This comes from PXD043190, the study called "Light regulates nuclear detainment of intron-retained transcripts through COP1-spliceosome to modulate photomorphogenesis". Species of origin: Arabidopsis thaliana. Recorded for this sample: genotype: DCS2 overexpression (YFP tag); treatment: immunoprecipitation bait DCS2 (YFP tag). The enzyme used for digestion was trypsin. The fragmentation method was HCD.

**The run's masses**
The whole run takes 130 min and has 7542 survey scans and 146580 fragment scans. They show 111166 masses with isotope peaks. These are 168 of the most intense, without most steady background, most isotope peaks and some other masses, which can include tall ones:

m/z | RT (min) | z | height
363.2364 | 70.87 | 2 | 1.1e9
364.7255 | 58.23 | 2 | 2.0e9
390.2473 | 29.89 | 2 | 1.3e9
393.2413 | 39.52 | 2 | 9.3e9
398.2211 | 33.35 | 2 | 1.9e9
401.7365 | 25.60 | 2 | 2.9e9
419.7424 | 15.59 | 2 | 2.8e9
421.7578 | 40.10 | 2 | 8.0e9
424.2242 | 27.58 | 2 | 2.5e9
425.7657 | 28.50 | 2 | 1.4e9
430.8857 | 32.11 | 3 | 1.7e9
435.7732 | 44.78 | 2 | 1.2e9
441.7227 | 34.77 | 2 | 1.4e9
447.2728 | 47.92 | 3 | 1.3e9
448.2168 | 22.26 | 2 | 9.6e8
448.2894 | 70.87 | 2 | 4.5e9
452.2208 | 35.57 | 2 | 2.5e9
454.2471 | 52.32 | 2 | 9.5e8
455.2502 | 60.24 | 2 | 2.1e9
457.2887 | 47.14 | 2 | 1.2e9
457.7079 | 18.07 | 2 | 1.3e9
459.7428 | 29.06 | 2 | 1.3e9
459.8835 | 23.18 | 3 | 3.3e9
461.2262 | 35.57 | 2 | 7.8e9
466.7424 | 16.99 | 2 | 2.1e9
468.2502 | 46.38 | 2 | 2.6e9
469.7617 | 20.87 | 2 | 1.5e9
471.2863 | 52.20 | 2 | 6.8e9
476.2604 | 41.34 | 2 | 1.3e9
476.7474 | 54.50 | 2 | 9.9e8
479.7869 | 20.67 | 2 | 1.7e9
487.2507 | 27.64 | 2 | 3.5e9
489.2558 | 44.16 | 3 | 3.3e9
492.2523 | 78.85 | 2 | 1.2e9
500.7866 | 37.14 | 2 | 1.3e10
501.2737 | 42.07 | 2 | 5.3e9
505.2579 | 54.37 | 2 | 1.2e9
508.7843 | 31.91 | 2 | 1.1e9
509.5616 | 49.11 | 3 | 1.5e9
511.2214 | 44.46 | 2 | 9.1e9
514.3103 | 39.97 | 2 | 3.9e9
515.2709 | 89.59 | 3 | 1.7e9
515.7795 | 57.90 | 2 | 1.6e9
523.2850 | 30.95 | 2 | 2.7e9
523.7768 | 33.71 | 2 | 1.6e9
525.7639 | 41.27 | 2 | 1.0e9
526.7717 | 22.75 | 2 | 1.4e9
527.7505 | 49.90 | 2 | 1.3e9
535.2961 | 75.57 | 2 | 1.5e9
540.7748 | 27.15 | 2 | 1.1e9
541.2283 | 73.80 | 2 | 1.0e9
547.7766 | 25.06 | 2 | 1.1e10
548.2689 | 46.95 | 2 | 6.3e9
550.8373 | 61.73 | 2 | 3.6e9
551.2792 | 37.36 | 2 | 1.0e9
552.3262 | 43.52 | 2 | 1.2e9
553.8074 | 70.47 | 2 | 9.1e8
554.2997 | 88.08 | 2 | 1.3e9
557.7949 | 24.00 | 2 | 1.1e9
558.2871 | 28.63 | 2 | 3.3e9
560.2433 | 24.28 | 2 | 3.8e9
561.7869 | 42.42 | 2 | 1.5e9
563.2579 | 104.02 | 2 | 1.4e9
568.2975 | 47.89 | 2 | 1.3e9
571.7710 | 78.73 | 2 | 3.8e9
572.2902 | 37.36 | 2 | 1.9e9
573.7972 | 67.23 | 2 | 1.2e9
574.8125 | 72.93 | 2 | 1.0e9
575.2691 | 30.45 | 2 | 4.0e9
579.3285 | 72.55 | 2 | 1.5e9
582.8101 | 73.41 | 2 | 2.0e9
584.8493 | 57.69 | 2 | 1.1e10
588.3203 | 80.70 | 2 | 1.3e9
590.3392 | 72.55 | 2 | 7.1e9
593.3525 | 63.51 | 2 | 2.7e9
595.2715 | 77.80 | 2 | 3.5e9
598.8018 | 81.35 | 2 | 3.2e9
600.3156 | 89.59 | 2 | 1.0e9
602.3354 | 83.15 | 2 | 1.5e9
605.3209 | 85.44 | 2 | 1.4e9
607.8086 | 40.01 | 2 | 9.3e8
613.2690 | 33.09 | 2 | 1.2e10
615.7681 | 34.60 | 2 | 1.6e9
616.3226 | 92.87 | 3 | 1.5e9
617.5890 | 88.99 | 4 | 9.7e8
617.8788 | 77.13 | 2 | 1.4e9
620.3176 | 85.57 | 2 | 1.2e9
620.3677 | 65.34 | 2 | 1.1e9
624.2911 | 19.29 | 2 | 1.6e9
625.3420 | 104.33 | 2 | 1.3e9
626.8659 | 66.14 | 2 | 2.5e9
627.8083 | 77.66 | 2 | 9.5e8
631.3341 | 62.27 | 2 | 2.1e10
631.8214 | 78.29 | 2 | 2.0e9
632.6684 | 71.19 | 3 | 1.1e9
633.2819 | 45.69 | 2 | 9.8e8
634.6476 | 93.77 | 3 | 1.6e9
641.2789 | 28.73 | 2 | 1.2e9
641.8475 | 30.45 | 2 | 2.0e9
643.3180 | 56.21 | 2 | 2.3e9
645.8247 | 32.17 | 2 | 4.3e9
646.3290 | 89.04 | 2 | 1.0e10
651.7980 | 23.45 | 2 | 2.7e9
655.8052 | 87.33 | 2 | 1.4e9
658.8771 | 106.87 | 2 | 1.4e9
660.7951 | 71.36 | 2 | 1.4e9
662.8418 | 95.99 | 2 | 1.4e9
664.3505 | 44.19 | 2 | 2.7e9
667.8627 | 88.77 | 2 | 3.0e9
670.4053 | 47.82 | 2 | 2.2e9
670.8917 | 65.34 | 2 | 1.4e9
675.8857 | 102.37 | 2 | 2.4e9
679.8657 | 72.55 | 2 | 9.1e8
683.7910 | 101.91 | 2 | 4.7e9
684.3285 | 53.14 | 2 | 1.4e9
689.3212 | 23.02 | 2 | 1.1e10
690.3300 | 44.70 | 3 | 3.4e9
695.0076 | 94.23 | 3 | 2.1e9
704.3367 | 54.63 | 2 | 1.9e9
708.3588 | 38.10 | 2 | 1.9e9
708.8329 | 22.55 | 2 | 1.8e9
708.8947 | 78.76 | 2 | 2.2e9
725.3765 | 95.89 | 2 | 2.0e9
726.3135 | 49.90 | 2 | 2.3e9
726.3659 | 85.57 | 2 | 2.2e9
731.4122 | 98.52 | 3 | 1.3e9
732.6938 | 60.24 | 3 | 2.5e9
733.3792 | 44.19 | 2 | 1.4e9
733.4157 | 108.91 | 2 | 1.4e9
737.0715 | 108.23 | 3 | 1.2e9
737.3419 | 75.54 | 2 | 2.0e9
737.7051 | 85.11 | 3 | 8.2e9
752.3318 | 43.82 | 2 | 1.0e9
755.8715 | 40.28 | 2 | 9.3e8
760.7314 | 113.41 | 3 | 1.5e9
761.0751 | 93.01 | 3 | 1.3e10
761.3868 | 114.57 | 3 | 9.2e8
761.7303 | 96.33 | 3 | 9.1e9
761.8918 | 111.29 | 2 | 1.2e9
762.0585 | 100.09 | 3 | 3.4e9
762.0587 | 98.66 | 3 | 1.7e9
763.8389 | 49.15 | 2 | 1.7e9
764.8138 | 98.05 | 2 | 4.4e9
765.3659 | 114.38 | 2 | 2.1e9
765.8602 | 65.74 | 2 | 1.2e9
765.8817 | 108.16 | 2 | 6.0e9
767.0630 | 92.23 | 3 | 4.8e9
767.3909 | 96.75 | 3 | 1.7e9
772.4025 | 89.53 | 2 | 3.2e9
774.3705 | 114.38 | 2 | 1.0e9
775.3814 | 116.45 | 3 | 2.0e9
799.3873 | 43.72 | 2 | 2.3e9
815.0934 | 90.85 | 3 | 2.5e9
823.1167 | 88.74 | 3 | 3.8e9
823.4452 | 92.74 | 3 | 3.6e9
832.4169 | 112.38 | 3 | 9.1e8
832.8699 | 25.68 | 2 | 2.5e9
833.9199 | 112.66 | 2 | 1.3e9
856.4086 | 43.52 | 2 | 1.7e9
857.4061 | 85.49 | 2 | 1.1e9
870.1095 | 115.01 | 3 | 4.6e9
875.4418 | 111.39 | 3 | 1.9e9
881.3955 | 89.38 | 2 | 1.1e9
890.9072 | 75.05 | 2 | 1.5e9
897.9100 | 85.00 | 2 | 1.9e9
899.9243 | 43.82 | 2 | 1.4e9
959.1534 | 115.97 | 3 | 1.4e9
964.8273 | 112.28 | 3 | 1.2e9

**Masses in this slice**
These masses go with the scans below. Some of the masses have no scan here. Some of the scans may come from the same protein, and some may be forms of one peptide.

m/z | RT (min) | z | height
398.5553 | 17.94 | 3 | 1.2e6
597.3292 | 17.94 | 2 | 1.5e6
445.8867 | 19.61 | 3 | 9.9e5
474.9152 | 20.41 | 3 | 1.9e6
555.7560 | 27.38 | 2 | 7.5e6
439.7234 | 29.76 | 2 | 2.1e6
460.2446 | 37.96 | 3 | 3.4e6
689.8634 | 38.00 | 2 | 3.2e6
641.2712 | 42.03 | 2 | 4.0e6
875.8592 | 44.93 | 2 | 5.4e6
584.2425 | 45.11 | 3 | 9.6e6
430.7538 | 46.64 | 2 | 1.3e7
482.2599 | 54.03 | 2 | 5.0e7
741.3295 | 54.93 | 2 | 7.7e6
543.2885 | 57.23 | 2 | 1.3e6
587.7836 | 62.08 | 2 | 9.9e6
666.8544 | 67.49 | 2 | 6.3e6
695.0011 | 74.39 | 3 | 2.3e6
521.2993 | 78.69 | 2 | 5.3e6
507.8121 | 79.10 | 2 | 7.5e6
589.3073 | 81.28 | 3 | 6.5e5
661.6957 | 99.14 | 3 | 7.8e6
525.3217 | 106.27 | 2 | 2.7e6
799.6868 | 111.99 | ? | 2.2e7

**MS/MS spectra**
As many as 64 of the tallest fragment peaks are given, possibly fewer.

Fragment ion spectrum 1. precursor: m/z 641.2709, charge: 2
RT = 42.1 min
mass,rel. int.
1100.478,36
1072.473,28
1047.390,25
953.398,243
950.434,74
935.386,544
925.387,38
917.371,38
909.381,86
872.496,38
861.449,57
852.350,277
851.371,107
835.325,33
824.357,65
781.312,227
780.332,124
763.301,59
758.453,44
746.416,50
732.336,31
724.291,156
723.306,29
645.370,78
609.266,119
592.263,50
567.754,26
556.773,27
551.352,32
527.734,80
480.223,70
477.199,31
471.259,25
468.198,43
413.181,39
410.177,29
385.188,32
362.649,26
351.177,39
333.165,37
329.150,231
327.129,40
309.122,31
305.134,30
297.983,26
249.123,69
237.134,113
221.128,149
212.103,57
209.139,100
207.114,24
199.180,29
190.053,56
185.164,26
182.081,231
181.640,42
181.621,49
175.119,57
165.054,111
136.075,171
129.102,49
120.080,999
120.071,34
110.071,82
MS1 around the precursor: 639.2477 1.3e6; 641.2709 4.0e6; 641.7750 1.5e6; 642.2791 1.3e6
Interpreted peaks: [(182.081, "y1"), (329.150, "y2"), (237.134, "b2"), (351.177, "b3"), (480.223, "b4"), (609.266, "b5"), (305.134, "b5²⁺"), (724.291, "b6"), (362.649, "b6²⁺"), (781.312, "b7"), (852.350, "b8"), (953.398, "b9"), (477.199, "b9²⁺"), (1100.478, "b10"), (333.165, "b3-H2O"), (763.301, "b7-H2O"), (835.325, "b8-NH3"), (935.386, "b9-H2O"), (468.198, "b9-H2O²⁺"), (209.139, "a2"), (824.357, "a8"), (1072.473, "a10"), (221.128, "TF-CO internal"), (249.123, "TF internal"), (110.071, "imm. H"), (120.080, "imm. F"), (136.075, "imm. Y")]
Possible identities:
- HVNEEDGATFY	0.99
From: Uncharacterized protein (AXX17_At3g56830, A0A178VJL9)

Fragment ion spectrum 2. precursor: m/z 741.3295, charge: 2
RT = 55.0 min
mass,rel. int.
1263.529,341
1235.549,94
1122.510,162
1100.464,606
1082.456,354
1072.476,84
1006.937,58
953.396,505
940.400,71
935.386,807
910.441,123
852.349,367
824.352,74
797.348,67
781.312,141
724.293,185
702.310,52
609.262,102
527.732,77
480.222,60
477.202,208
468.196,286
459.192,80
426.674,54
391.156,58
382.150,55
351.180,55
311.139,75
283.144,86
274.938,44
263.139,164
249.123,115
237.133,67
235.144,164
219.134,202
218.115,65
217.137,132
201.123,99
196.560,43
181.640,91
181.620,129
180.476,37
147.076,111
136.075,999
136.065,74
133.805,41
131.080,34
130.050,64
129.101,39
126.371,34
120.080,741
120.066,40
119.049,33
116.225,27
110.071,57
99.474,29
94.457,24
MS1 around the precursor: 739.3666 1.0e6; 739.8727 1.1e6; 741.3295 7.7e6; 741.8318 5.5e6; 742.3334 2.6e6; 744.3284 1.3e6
Compared with scan 1, the neutral mass is about 200.12 Da heavier. Shared peaks include scan 1's b4, b5, b6, b7, b8, b9, b9²⁺ and b10.
Interpreted peaks: [(120.066, "y1"), (219.134, "y2"), (237.133, "b2"), (351.180, "b3"), (480.222, "b4"), (609.262, "b5"), (724.293, "b6"), (781.312, "b7"), (391.156, "b7²⁺"), (852.349, "b8"), (426.674, "b8²⁺"), (953.396, "b9"), (477.202, "b9²⁺"), (1100.464, "b10"), (1263.529, "b11"), (201.123, "y2-H2O"), (382.150, "b7-H2O²⁺"), (935.386, "b9-H2O"), (468.196, "b9-H2O²⁺"), (1082.456, "b10-H2O"), (824.352, "a8"), (1072.476, "a10"), (235.144, "YV-CO internal"), (249.123, "TF internal"), (263.139, "YV internal"), (283.144, "FY-CO internal"), (311.139, "FY internal"), (110.071, "imm. H"), (120.080, "imm. F"), (136.075, "imm. Y")]
Possible identities:
- HVNEEDGATFYVT	0.99
From: Uncharacterized protein (AXX17_At3g56830, A0A178VJL9)

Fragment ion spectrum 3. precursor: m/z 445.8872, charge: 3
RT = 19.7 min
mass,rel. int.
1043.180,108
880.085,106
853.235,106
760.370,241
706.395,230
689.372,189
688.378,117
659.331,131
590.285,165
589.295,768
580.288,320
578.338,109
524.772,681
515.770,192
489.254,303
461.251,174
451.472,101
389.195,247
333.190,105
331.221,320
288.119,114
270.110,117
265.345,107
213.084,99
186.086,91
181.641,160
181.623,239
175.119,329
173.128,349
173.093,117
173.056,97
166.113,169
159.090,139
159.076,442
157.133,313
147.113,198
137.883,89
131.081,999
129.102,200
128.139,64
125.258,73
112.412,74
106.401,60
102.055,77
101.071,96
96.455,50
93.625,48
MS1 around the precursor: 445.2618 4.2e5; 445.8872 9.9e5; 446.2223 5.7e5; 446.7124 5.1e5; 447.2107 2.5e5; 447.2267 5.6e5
Interpreted peaks: [(175.119, "y1"), (331.221, "y2"), (166.113, "y2²⁺"), (389.195, "y6²⁺"), (489.254, "y8²⁺"), (524.772, "y9²⁺"), (589.295, "y10²⁺"), (159.076, "b2"), (288.119, "b3"), (515.770, "y9-H2O²⁺"), (580.288, "y10-H2O²⁺"), (270.110, "b3-H2O"), (131.081, "a2"), (102.055, "imm. E")]
Possible identities:
- SAEASITTEDRR	0.99
From: Enhancer of mRNA-decapping protein 4 (VCS, Q9LTT8)

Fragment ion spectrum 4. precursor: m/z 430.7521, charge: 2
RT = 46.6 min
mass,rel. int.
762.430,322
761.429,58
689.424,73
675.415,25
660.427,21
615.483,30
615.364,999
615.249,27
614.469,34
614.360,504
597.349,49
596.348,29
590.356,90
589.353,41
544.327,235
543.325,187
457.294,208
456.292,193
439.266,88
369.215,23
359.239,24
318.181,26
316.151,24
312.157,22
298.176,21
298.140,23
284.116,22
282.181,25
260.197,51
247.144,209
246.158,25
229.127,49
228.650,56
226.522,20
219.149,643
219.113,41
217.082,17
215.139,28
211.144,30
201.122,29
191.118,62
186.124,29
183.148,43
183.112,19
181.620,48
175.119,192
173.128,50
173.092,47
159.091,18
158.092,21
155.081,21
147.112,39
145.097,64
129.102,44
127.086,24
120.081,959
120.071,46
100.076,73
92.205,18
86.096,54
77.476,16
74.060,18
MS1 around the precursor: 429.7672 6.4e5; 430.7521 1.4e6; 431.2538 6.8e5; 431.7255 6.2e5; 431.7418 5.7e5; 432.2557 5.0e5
Interpreted peaks: [(175.119, "y1"), (246.158, "y2"), (359.239, "y3"), (456.292, "y4"), (228.650, "y4²⁺"), (543.325, "y5"), (614.360, "y6"), (761.429, "y7"), (247.144, "b2"), (318.181, "b3"), (158.092, "y1-NH3"), (229.127, "y2-NH3"), (439.266, "y4-NH3"), (596.348, "y6-H2O"), (219.149, "a2"), (183.148, "PL-CO internal"), (191.118, "FA-CO internal"), (211.144, "PL internal"), (219.113, "FA internal"), (282.181, "PLA internal"), (298.176, "SPL internal"), (369.215, "ASPL internal"), (86.096, "imm. L/I"), (120.081, "imm. F")]
Possible identities:
- VFASPLAR	0.99
From: Dihydrolipoyllysine-residue acetyltransferase component 3 of pyruvate dehydrogenase complex, mitochondrial (At1g54220, Q5M729)

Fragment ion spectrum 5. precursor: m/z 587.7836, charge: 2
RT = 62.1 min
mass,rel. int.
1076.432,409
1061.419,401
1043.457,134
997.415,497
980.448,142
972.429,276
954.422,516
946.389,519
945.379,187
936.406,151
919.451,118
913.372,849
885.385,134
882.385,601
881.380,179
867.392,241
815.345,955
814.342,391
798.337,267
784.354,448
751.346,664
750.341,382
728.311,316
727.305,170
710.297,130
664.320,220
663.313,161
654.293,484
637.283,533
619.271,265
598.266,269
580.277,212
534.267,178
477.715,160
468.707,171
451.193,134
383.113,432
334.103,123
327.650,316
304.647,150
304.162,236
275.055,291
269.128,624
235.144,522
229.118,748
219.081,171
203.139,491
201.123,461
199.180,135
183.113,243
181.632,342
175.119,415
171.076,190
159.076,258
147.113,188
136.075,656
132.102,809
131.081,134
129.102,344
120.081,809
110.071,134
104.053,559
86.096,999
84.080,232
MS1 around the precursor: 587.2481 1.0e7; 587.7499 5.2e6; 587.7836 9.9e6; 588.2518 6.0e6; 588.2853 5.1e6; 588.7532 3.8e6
Interpreted peaks: [(132.102, "y1"), (203.139, "y2"), (637.283, "b5"), (784.354, "b6"), (972.429, "b8"), (1043.457, "b9"), (619.271, "b5-H2O"), (867.392, "b7-H2O"), (954.422, "b8-H2O"), (477.715, "b8-H2O²⁺"), (84.080, "imm. K-NH3"), (86.096, "imm. L/I"), (120.081, "imm. F"), (136.075, "imm. Y")]
Possible identities:
- KYEESFTSAL	0.99
From: Enhancer of mRNA-decapping protein 4 (VCS, Q9LTT8) (or a close relative)

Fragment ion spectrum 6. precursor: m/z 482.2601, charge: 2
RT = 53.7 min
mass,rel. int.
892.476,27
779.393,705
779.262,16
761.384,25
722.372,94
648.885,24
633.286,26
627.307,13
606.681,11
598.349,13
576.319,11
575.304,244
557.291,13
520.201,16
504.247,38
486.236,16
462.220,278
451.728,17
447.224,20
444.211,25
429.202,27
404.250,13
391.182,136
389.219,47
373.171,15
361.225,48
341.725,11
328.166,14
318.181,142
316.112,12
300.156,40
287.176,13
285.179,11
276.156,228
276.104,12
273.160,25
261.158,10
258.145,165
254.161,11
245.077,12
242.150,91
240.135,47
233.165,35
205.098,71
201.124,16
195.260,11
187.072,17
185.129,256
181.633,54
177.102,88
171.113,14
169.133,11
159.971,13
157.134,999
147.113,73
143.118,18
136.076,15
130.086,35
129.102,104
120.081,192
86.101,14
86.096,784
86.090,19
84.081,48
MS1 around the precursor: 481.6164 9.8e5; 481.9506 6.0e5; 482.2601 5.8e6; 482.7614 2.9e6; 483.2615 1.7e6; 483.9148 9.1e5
Interpreted peaks: [(147.113, "y1"), (276.156, "y2"), (391.182, "y3"), (462.220, "y4"), (575.304, "y5"), (722.372, "y6"), (779.393, "y7"), (892.476, "y8"), (185.129, "b2"), (242.150, "b3"), (389.219, "b4"), (129.102, "y1-H2O"), (130.086, "y1-NH3"), (258.145, "y2-H2O"), (373.171, "y3-H2O"), (444.211, "y4-H2O"), (557.291, "y5-H2O"), (761.384, "y7-H2O"), (157.134, "a2"), (361.225, "a4"), (143.118, "LG-CO internal"), (171.113, "LG internal"), (177.102, "GF-CO internal"), (187.072, "AD internal"), (205.098, "GF internal"), (233.165, "FI-CO internal"), (245.077, "DE internal"), (261.158, "FI internal"), (300.156, "IAD internal"), (316.112, "ADE internal"), (318.181, "LGF internal"), (447.224, "FIAD internal"), (84.081, "imm. K-NH3"), (86.096, "imm. L/I"), (120.081, "imm. F")]
Possible identities:
- ALGFIADEK	0.99
From: Uncharacterized protein (AXX17_At3g56830, A0A178VJL9)

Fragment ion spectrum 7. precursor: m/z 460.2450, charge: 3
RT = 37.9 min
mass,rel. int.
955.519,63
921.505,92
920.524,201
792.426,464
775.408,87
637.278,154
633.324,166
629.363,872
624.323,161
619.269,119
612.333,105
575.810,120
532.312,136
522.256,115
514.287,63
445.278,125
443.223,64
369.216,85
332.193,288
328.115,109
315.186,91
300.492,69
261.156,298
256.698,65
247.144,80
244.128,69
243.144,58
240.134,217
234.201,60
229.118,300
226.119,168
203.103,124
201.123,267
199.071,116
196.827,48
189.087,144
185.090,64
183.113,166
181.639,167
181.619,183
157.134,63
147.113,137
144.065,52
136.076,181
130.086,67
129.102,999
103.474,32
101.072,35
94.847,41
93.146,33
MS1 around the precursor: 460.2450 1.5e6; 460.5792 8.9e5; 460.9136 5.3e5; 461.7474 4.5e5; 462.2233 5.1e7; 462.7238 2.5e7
Interpreted peaks: [(147.113, "y1"), (261.156, "y2"), (332.193, "y3"), (445.278, "y4"), (532.312, "y5"), (629.363, "y6"), (315.186, "y6²⁺"), (792.426, "y7"), (920.524, "y8"), (575.810, "y10²⁺"), (633.324, "y11²⁺"), (229.118, "b2"), (129.102, "y1-H2O"), (130.086, "y1-NH3"), (243.144, "y2-H2O"), (244.128, "y2-NH3"), (612.333, "y6-NH3"), (624.323, "y11-H2O²⁺"), (201.123, "a2"), (369.216, "PSLA internal"), (522.256, "TEKY internal"), (136.076, "imm. Y")]
Possible identities:
- IDTEKYPSLANK	0.85
- IDTEKYPSIANK	0.15
These differ only by I and L, which have the same mass.
From: Thioredoxin Y2, chloroplastic (At1g43560, Q8L7S9) (or a close relative)

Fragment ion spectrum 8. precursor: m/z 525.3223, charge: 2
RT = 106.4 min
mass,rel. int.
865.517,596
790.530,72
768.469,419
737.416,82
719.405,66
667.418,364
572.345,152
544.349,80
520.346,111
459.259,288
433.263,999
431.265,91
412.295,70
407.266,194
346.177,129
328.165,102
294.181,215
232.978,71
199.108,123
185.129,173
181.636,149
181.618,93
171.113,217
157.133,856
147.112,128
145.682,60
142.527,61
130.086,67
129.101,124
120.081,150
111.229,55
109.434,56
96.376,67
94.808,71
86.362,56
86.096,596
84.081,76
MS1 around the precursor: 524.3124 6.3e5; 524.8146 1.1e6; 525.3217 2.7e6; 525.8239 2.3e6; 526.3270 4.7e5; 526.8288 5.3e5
Interpreted peaks: [(147.112, "y1"), (294.181, "y2"), (407.266, "y3"), (520.346, "y4"), (667.418, "y5"), (768.469, "y6"), (865.517, "y7"), (433.263, "y7²⁺"), (185.129, "b2"), (129.101, "y1-H2O"), (130.086, "y1-NH3"), (157.133, "a2"), (171.113, "PT-CO internal"), (199.108, "PT internal"), (328.165, "PTF-H2O internal"), (346.177, "PTF internal"), (459.259, "LPTF internal"), (572.345, "PTFIL internal"), (84.081, "imm. K-NH3"), (86.096, "imm. L/I"), (120.081, "imm. F")]
Possible identities:
- ALPTFILFK	0.99
From: Thioredoxin Y2, chloroplastic (At1g43560, Q8L7S9) (or a close relative)

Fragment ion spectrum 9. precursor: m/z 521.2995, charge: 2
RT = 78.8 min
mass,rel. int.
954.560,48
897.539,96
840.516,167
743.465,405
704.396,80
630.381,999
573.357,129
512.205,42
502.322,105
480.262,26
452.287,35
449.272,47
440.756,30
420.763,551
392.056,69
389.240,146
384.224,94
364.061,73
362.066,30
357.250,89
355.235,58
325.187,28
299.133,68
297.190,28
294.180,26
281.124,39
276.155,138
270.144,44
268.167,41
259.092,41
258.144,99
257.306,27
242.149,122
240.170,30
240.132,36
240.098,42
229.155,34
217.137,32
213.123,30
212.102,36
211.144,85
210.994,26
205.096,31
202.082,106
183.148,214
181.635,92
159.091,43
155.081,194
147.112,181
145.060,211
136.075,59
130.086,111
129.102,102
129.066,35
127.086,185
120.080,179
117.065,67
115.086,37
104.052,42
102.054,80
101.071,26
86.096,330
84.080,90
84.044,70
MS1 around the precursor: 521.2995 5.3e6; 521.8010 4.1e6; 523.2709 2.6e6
Interpreted peaks: [(147.112, "y1"), (276.155, "y2"), (389.240, "y3"), (502.322, "y4"), (573.357, "y5"), (630.381, "y6"), (743.465, "y7"), (840.516, "y8"), (420.763, "y8²⁺"), (897.539, "y9"), (449.272, "y9²⁺"), (954.560, "y10"), (145.060, "b2"), (202.082, "b3"), (299.133, "b4"), (129.102, "y1-H2O"), (130.086, "y1-NH3"), (258.144, "y2-H2O"), (440.756, "y9-NH3²⁺"), (281.124, "b4-H2O"), (117.065, "a2"), (101.071, "GA-CO internal"), (127.086, "GP-CO internal"), (129.066, "GA internal"), (155.081, "GP internal"), (183.148, "PL-CO internal"), (211.144, "PL internal"), (212.102, "GGP internal"), (242.149, "LGA internal"), (268.167, "GPL internal"), (325.187, "GGPL internal"), (355.235, "LGAL internal"), (452.287, "PLGAL internal"), (84.044, "imm. E-H2O"), (84.080, "imm. K-NH3"), (86.096, "imm. L/I"), (102.054, "imm. E")]
Possible identities:
- SGGPLGALLEK	0.99
From: Enhancer of mRNA-decapping protein 4 (VCS, Q9LTT8)

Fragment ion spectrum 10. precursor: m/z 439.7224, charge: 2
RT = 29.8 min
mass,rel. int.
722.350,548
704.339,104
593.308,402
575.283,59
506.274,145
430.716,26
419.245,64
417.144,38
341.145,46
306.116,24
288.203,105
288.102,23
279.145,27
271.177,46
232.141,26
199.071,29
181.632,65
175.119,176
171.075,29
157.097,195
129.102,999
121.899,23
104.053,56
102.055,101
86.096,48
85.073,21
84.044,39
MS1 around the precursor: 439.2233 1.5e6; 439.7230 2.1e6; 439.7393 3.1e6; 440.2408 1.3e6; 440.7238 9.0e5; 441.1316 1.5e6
Interpreted peaks: [(175.119, "y1"), (288.203, "y2"), (419.245, "y3"), (506.274, "y4"), (593.308, "y5"), (722.350, "y6"), (157.097, "b2"), (271.177, "y2-NH3"), (129.102, "a2"), (430.716, "precursor-H2O²⁺"), (84.044, "imm. E-H2O"), (86.096, "imm. L/I"), (102.055, "imm. E"), (104.053, "imm. M")]
Possible identities:
- GVESSMIR	0.99
From: Uncharacterized protein (AXX17_At3g56830, A0A178VJL9)

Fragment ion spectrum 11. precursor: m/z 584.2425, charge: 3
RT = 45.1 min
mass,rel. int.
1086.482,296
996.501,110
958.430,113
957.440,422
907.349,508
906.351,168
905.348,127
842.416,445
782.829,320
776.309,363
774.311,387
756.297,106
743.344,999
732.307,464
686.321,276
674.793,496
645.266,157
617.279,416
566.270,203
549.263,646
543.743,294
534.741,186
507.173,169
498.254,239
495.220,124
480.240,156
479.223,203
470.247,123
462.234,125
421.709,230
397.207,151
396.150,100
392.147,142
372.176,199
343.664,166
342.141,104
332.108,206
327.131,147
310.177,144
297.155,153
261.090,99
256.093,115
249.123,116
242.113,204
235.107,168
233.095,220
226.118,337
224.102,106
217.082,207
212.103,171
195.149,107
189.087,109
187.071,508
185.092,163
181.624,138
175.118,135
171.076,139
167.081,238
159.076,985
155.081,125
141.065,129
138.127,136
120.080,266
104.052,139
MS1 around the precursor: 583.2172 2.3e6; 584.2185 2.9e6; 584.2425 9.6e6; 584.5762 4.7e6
Interpreted peaks: [(175.118, "y1"), (462.234, "y4"), (549.263, "y5"), (686.321, "y6"), (343.664, "y6²⁺"), (743.344, "y7"), (372.176, "y7²⁺"), (842.416, "y8"), (421.709, "y8²⁺"), (957.440, "y9"), (479.223, "y9²⁺"), (1086.482, "y10"), (543.743, "y10²⁺"), (617.279, "y11²⁺"), (674.793, "y12²⁺"), (732.307, "y13²⁺"), (782.829, "y14²⁺"), (187.071, "b2"), (534.741, "y10-H2O²⁺"), (774.311, "y14-NH3²⁺"), (159.076, "a2"), (189.087, "TD-CO internal"), (217.082, "TD internal"), (332.108, "TDD internal"), (392.147, "DFE internal"), (507.173, "DDFE internal"), (120.080, "imm. F")]
Possible identities:
- DATDDFEDVGHSESAR	0.99
From: Cytochrome b5 isoform B (CYTB5-B, O48845)

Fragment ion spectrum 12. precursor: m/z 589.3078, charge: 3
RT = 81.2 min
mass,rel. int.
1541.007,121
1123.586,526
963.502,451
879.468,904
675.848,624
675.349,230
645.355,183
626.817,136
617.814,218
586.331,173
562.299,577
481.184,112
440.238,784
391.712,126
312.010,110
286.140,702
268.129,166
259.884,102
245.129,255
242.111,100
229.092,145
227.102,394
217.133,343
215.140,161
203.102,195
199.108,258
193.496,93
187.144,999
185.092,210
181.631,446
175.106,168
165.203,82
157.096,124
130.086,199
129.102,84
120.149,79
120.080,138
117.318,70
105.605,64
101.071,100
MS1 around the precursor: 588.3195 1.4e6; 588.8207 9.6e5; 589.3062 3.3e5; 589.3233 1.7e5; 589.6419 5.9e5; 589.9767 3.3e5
Interpreted peaks: [(645.355, "y5"), (391.712, "y6²⁺"), (879.468, "y7"), (440.238, "y7²⁺"), (1123.586, "y9"), (562.299, "y9²⁺"), (626.817, "y10²⁺"), (675.349, "y11²⁺"), (203.102, "b2"), (617.814, "y10-H2O²⁺"), (185.092, "b2-H2O"), (286.140, "b3-H2O"), (175.106, "a2"), (187.144, "TL-CO internal"), (199.108, "PE-CO internal"), (215.140, "TL internal"), (217.133, "PF-CO internal"), (227.102, "PE internal"), (245.129, "PF internal"), (120.080, "imm. F")]
Possible identities:
- TTTLPEPFPHELVER	0.99
From: hypothetical protein (AT9943_LOCUS15764, A0A7G2EXT7)

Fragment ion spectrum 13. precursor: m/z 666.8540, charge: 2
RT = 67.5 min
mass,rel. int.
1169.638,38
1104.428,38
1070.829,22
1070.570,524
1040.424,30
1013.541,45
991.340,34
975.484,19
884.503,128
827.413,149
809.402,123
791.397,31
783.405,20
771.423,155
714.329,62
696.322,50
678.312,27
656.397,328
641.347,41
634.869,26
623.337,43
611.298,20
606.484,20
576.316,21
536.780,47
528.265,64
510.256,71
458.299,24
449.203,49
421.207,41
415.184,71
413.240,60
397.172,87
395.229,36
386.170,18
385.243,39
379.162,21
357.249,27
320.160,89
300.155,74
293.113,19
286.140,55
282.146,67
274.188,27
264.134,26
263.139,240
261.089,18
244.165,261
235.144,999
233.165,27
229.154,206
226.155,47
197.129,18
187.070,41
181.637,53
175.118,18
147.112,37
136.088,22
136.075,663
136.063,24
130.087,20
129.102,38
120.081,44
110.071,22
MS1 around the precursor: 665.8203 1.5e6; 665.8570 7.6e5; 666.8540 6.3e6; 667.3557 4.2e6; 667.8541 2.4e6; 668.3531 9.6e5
Interpreted peaks: [(147.112, "y1"), (244.165, "y2"), (357.249, "y3"), (458.299, "y4"), (656.397, "y6"), (771.423, "y7"), (884.503, "y8"), (1013.541, "y9"), (1070.570, "y10"), (1169.638, "y11"), (263.139, "b2"), (320.160, "b3"), (449.203, "b4"), (129.102, "y1-H2O"), (130.087, "y1-NH3"), (226.155, "y2-H2O"), (576.316, "y11-H2O²⁺"), (235.144, "a2"), (421.207, "a4"), (187.070, "GE internal"), (282.146, "GEI-H2O internal"), (286.140, "VGE internal"), (300.155, "GEI internal"), (413.240, "PTTI internal"), (415.184, "GEID internal"), (136.075, "imm. Y")]
Possible identities:
- YVGEIDPTTIPK	0.99
From: Cytochrome b5 isoform B (CYTB5-B, O48845)

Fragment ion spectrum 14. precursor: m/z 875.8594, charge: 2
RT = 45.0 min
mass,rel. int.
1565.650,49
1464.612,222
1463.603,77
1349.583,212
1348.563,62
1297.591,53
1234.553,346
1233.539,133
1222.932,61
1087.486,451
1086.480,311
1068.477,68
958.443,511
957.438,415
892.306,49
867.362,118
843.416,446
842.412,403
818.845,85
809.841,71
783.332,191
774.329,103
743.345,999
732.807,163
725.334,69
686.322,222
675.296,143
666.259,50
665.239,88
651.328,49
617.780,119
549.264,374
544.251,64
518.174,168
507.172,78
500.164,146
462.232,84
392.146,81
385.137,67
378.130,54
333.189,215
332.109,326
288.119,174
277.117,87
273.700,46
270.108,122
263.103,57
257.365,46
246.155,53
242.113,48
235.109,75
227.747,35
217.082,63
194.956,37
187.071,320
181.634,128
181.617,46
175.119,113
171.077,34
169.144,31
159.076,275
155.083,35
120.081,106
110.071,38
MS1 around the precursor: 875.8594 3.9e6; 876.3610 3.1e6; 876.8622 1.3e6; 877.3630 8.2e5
The same neutral mass as scan 11, at another charge and at about the same time. Shared peaks include scan 11's y1, y4, y5, y6, y7, y8, y9 and y10.
Interpreted peaks: [(175.119, "y1"), (246.155, "y2"), (333.189, "y3"), (462.232, "y4"), (549.264, "y5"), (686.322, "y6"), (743.345, "y7"), (842.412, "y8"), (957.438, "y9"), (1086.480, "y10"), (1233.539, "y11"), (1348.563, "y12"), (1463.603, "y13"), (187.071, "b2"), (288.119, "b3"), (518.174, "b5"), (665.239, "b6"), (725.334, "y7-H2O"), (1068.477, "y10-H2O"), (809.841, "y15-NH3²⁺"), (270.108, "b3-H2O"), (385.137, "b4-H2O"), (500.164, "b5-H2O"), (159.076, "a2"), (217.082, "TD internal"), (235.109, "DF-CO internal"), (263.103, "DF internal"), (277.117, "FE internal"), (332.109, "TDD internal"), (378.130, "DDF internal"), (392.146, "DFE internal"), (507.172, "DDFE internal"), (110.071, "imm. H"), (120.081, "imm. F")]
Possible identities:
- DATDDFEDVGHSESAR	0.99
From: Cytochrome b5 isoform B (CYTB5-B, O48845)

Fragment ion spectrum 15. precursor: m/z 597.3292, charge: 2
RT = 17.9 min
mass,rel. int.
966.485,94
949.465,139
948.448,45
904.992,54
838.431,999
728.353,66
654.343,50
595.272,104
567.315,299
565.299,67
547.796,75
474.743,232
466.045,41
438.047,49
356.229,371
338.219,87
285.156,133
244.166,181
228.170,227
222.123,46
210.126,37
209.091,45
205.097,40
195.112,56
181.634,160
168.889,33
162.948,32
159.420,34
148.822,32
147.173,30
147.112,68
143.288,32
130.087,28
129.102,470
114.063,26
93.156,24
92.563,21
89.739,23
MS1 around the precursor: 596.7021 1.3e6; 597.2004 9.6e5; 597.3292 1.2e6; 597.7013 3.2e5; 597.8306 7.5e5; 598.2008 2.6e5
Interpreted peaks: [(147.112, "y1"), (244.166, "y2"), (567.315, "y5"), (654.343, "y6"), (838.431, "y8"), (966.485, "y9"), (547.796, "y10²⁺"), (228.170, "b2"), (356.229, "b3"), (129.102, "y1-H2O"), (130.087, "y1-NH3"), (949.465, "y9-NH3"), (474.743, "y9-H2O²⁺"), (338.219, "b3-H2O"), (195.112, "PP internal"), (595.272, "PSSPPE internal")]
Possible identities:
- VKQPSSPPEPK	0.99
From: Dihydrolipoyllysine-residue acetyltransferase component 3 of pyruvate dehydrogenase complex, mitochondrial (At1g54220, Q5M729)

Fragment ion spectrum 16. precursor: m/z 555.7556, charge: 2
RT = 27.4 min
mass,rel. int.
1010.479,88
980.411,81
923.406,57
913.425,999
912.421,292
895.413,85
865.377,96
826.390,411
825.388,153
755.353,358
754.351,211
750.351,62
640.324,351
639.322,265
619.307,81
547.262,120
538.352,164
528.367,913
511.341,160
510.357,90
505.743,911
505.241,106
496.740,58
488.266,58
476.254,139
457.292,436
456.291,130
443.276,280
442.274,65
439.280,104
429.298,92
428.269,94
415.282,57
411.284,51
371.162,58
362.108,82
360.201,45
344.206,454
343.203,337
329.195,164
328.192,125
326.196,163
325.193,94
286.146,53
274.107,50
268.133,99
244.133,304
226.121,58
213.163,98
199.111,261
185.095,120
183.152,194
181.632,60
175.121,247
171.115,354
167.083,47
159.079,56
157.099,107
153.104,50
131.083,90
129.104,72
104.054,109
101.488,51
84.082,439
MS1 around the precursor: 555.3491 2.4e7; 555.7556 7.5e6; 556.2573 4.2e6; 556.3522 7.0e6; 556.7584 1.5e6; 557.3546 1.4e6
Interpreted peaks: [(175.121, "y1"), (476.254, "y4"), (639.322, "y5"), (754.351, "y6"), (825.388, "y7"), (912.421, "y8"), (505.241, "y9²⁺"), (199.111, "b2"), (286.146, "b3"), (268.133, "b3-H2O"), (171.115, "a2")]
Possible identities:
- TPSADYSVDR	0.99
From: Enhancer of mRNA-decapping protein 4 (VCS, Q9LTT8)

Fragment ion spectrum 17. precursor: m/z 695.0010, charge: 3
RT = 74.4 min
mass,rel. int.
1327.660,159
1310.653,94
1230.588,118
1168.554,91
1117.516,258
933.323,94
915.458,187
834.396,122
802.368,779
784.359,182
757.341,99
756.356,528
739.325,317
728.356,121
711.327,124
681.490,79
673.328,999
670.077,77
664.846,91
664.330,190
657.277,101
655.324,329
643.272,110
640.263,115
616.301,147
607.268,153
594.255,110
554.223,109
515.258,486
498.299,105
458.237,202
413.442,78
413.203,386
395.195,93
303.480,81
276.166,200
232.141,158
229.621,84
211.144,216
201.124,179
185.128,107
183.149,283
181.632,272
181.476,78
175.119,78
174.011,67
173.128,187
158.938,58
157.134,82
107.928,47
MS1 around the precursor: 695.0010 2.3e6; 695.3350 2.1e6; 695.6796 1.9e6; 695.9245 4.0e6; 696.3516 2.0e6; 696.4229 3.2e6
Interpreted peaks: [(175.119, "y1"), (232.141, "y2"), (458.237, "y4"), (229.621, "y4²⁺"), (515.258, "y5"), (616.301, "y6"), (673.328, "y7"), (802.368, "y8"), (915.458, "y9"), (1117.516, "y11"), (1230.588, "y12"), (1327.660, "y13"), (664.330, "y13²⁺"), (185.128, "b2"), (657.277, "b6"), (756.356, "b7"), (1168.554, "b11"), (655.324, "y7-H2O"), (784.359, "y8-H2O"), (640.263, "b6-NH3"), (739.325, "b7-NH3"), (157.134, "a2"), (728.356, "a7"), (173.128, "LS-CO internal"), (183.149, "PL-CO internal"), (201.124, "LS internal"), (211.144, "PL internal"), (413.203, "PLSD internal")]
Possible identities:
- LAEDNNVPLSDIEGTGPEGR	0.99
From: Dihydrolipoyllysine-residue acetyltransferase component 3 of pyruvate dehydrogenase complex, mitochondrial (At1g54220, Q5M729)

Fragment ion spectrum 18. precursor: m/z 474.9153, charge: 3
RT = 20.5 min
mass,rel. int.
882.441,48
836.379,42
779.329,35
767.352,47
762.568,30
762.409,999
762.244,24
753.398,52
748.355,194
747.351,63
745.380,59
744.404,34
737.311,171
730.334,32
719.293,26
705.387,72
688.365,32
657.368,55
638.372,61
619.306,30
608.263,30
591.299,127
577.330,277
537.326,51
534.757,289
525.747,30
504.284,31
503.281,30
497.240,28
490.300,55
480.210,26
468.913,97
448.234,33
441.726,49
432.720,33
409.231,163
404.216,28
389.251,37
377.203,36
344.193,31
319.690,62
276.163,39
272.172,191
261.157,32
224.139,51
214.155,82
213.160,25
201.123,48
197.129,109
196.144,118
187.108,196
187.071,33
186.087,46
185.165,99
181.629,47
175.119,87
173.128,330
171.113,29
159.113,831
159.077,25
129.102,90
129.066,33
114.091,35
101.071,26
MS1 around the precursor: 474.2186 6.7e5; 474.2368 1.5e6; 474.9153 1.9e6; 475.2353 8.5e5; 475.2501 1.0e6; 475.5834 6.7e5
Interpreted peaks: [(175.119, "y1"), (272.172, "y2"), (409.231, "y3"), (537.326, "y4"), (638.372, "y5"), (319.690, "y5²⁺"), (753.398, "y6"), (377.203, "y6²⁺"), (882.441, "y7"), (441.726, "y7²⁺"), (534.757, "y9²⁺"), (591.299, "y10²⁺"), (432.720, "y7-H2O²⁺"), (497.240, "y8-H2O²⁺"), (525.747, "y9-H2O²⁺"), (224.139, "b2-H2O"), (767.352, "b7-H2O"), (101.071, "a1"), (214.155, "a2"), (468.913, "precursor-H2O³⁺")]
Possible identities:
- QILGEEDTKHPR	0.99
From: Enhancer of mRNA-decapping protein 4 (VCS, Q9LTT8) (or a close relative)

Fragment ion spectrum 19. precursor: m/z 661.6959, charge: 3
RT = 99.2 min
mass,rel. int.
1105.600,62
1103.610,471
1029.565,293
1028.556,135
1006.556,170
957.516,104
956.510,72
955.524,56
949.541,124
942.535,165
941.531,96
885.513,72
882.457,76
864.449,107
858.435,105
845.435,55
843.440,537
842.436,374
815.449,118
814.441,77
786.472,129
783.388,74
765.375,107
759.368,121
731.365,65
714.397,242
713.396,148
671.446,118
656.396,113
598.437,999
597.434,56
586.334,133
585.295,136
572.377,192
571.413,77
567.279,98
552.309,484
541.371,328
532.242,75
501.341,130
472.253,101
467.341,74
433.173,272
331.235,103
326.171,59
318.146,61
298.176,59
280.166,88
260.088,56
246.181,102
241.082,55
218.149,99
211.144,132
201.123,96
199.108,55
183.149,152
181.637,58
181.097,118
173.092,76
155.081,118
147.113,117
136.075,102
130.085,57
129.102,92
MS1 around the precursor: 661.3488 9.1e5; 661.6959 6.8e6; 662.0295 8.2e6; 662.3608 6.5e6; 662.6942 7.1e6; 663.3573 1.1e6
Interpreted peaks: [(147.113, "y1"), (218.149, "y2"), (331.235, "y3"), (541.371, "y5"), (656.396, "y6"), (941.531, "y9"), (1028.556, "y10"), (472.253, "b4"), (713.396, "b6"), (842.436, "b7"), (955.524, "b8"), (129.102, "y1-H2O"), (130.085, "y1-NH3"), (201.123, "y2-NH3"), (814.441, "a7")]
Possible identities:
- SREVLQELSGDLDPIIAK	0.99
From: Uncharacterized protein (AXX17_At3g56830, A0A178VJL9)
Looks chimeric with: ATDSPLPTVPGYDVAGVVVK (3+), giving b2 173.092, y2 246.181, y5 501.341, y6 572.377, y7 671.446, b8 783.388, y8 786.472, b9 882.457, y9 949.541, y10 1006.556, y11 1103.610

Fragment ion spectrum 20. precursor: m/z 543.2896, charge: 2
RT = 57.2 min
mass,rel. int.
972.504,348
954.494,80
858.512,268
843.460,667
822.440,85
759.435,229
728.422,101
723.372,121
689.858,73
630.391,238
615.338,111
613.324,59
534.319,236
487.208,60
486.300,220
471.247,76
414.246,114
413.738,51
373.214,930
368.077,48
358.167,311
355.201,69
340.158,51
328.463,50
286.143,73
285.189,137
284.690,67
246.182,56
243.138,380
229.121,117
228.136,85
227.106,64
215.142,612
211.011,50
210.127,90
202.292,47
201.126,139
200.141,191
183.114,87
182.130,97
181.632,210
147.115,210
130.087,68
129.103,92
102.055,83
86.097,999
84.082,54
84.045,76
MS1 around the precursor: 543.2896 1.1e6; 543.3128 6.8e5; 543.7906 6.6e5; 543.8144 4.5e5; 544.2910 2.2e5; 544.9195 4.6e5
Interpreted peaks: [(147.115, "y1"), (373.214, "y3"), (486.300, "y4"), (615.338, "y5"), (843.460, "y7"), (972.504, "y8"), (243.138, "b2"), (358.167, "b3"), (471.247, "b4"), (129.103, "y1-H2O"), (130.087, "y1-NH3"), (355.201, "y3-H2O"), (954.494, "y8-H2O"), (340.158, "b3-H2O"), (215.142, "a2"), (201.126, "DI-CO internal"), (227.106, "PE internal"), (229.121, "DI internal"), (487.208, "EDIE internal"), (84.045, "imm. E-H2O"), (84.082, "imm. K-NH3"), (86.097, "imm. L/I"), (102.055, "imm. E")]
Possible identities:
- IEDIELPEK	0.99
From: Probable histone-arginine methyltransferase 1.4 (PRMT14, A3KPF2)

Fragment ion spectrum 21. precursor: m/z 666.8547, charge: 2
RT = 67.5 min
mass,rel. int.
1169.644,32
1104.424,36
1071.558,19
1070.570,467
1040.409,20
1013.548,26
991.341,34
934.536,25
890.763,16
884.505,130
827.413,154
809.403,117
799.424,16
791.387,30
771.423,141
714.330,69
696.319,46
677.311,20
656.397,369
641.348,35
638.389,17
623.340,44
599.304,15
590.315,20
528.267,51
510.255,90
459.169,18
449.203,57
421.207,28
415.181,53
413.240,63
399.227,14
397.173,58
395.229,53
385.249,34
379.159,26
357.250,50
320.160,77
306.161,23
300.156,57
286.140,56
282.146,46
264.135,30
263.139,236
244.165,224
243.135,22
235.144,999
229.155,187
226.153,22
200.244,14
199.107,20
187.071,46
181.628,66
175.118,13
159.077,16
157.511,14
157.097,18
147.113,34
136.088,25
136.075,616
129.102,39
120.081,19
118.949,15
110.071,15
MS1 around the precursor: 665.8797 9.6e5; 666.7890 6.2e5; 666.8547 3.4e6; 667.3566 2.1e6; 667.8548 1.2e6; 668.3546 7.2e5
Same precursor as scan 13 and at about the same time. Shared peaks include that scan's y2, y3, y6, y7, y8, y9, y10 and y11.
Interpreted peaks: [(147.113, "y1"), (244.165, "y2"), (357.250, "y3"), (656.397, "y6"), (771.423, "y7"), (884.505, "y8"), (1013.548, "y9"), (1070.570, "y10"), (1169.644, "y11"), (263.139, "b2"), (320.160, "b3"), (449.203, "b4"), (677.311, "b6"), (129.102, "y1-H2O"), (226.153, "y2-H2O"), (638.389, "y6-H2O"), (235.144, "a2"), (421.207, "a4"), (157.097, "VG internal"), (159.077, "GE-CO internal"), (187.071, "GE internal"), (199.107, "PT internal"), (243.135, "EI internal"), (282.146, "GEI-H2O internal"), (286.140, "VGE internal"), (300.156, "GEI internal"), (413.240, "PTTI internal"), (415.181, "GEID internal"), (136.075, "imm. Y")]
Possible identities:
- YVGEIDPTTIPK	0.99
From: Cytochrome b5 isoform B (CYTB5-B, O48845)

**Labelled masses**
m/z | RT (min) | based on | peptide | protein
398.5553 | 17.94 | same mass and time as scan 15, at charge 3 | VKQPSSPPEPK | At1g54220
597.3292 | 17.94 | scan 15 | VKQPSSPPEPK | At1g54220
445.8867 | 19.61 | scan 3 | SAEASITTEDRR | VCS
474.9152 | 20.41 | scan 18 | QILGEEDTKHPR | VCS (or a close relative)
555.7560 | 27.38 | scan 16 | TPSADYSVDR | VCS
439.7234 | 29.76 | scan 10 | GVESSMIR | Uncharacterized protein (A0A178VJL9)
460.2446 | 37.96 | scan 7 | IDTEKYPSLANK | At1g43560 (or a close relative)
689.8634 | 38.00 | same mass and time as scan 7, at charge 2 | IDTEKYPSLANK | At1g43560 (or a close relative)
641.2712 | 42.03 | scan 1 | HVNEEDGATFY | Uncharacterized protein (A0A178VJL9)
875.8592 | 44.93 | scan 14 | DATDDFEDVGHSESAR | CYTB5-B
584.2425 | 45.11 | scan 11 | DATDDFEDVGHSESAR | CYTB5-B
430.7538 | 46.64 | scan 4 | VFASPLAR | At1g54220
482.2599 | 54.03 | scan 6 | ALGFIADEK | Uncharacterized protein (A0A178VJL9)
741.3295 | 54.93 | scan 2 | HVNEEDGATFYVT | Uncharacterized protein (A0A178VJL9)
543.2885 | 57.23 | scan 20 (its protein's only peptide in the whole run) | IEDIELPEK | PRMT14 (rests on one peptide)
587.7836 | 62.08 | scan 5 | KYEESFTSAL | VCS (or a close relative)
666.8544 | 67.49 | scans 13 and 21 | YVGEIDPTTIPK | CYTB5-B
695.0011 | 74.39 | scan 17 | LAEDNNVPLSDIEGTGPEGR | At1g54220
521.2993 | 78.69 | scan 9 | SGGPLGALLEK | VCS
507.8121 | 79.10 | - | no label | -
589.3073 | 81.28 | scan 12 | TTTLPEPFPHELVER | hypothetical protein (A0A7G2EXT7)
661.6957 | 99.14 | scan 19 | SREVLQELSGDLDPIIAK | Uncharacterized protein (A0A178VJL9)
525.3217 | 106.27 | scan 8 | ALPTFILFK | At1g43560 (or a close relative)
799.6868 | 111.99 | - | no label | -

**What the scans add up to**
- Scans 1, 2, 6, 10 and 19: 5 peptides of Uncharacterized protein (AXX17_At3g56830, A0A178VJL9). These scans cover residues 176-188, 254-261 and 300-326 of its 347 residues.
- Scans 3, 5, 9, 16 and 18: 5 peptides of Enhancer of mRNA-decapping protein 4 (VCS, Q9LTT8). These scans cover residues 288-299, 690-699, 759-770, 1193-1203 and 1222-1231 of its 1344 residues. 2 of the peptides could also come from a close relative.
- Scans 4, 15 and 17: 3 peptides of Dihydrolipoyllysine-residue acetyltransferase component 3 of pyruvate dehydrogenase complex, mitochondrial (At1g54220, Q5M729). These scans cover residues 224-234, 247-254 and 256-275 of its 539 residues.
- Scans 7 and 8: 2 peptides of Thioredoxin Y2, chloroplastic (At1g43560, Q8L7S9). These scans cover residues 114-125 and 130-138 of its 167 residues. Each could also come from a close relative.
- Scans 11, 13, 14 and 21: 2 peptides of Cytochrome b5 isoform B (CYTB5-B, O48845). These scans cover residues 54-69 and 76-87 of its 134 residues.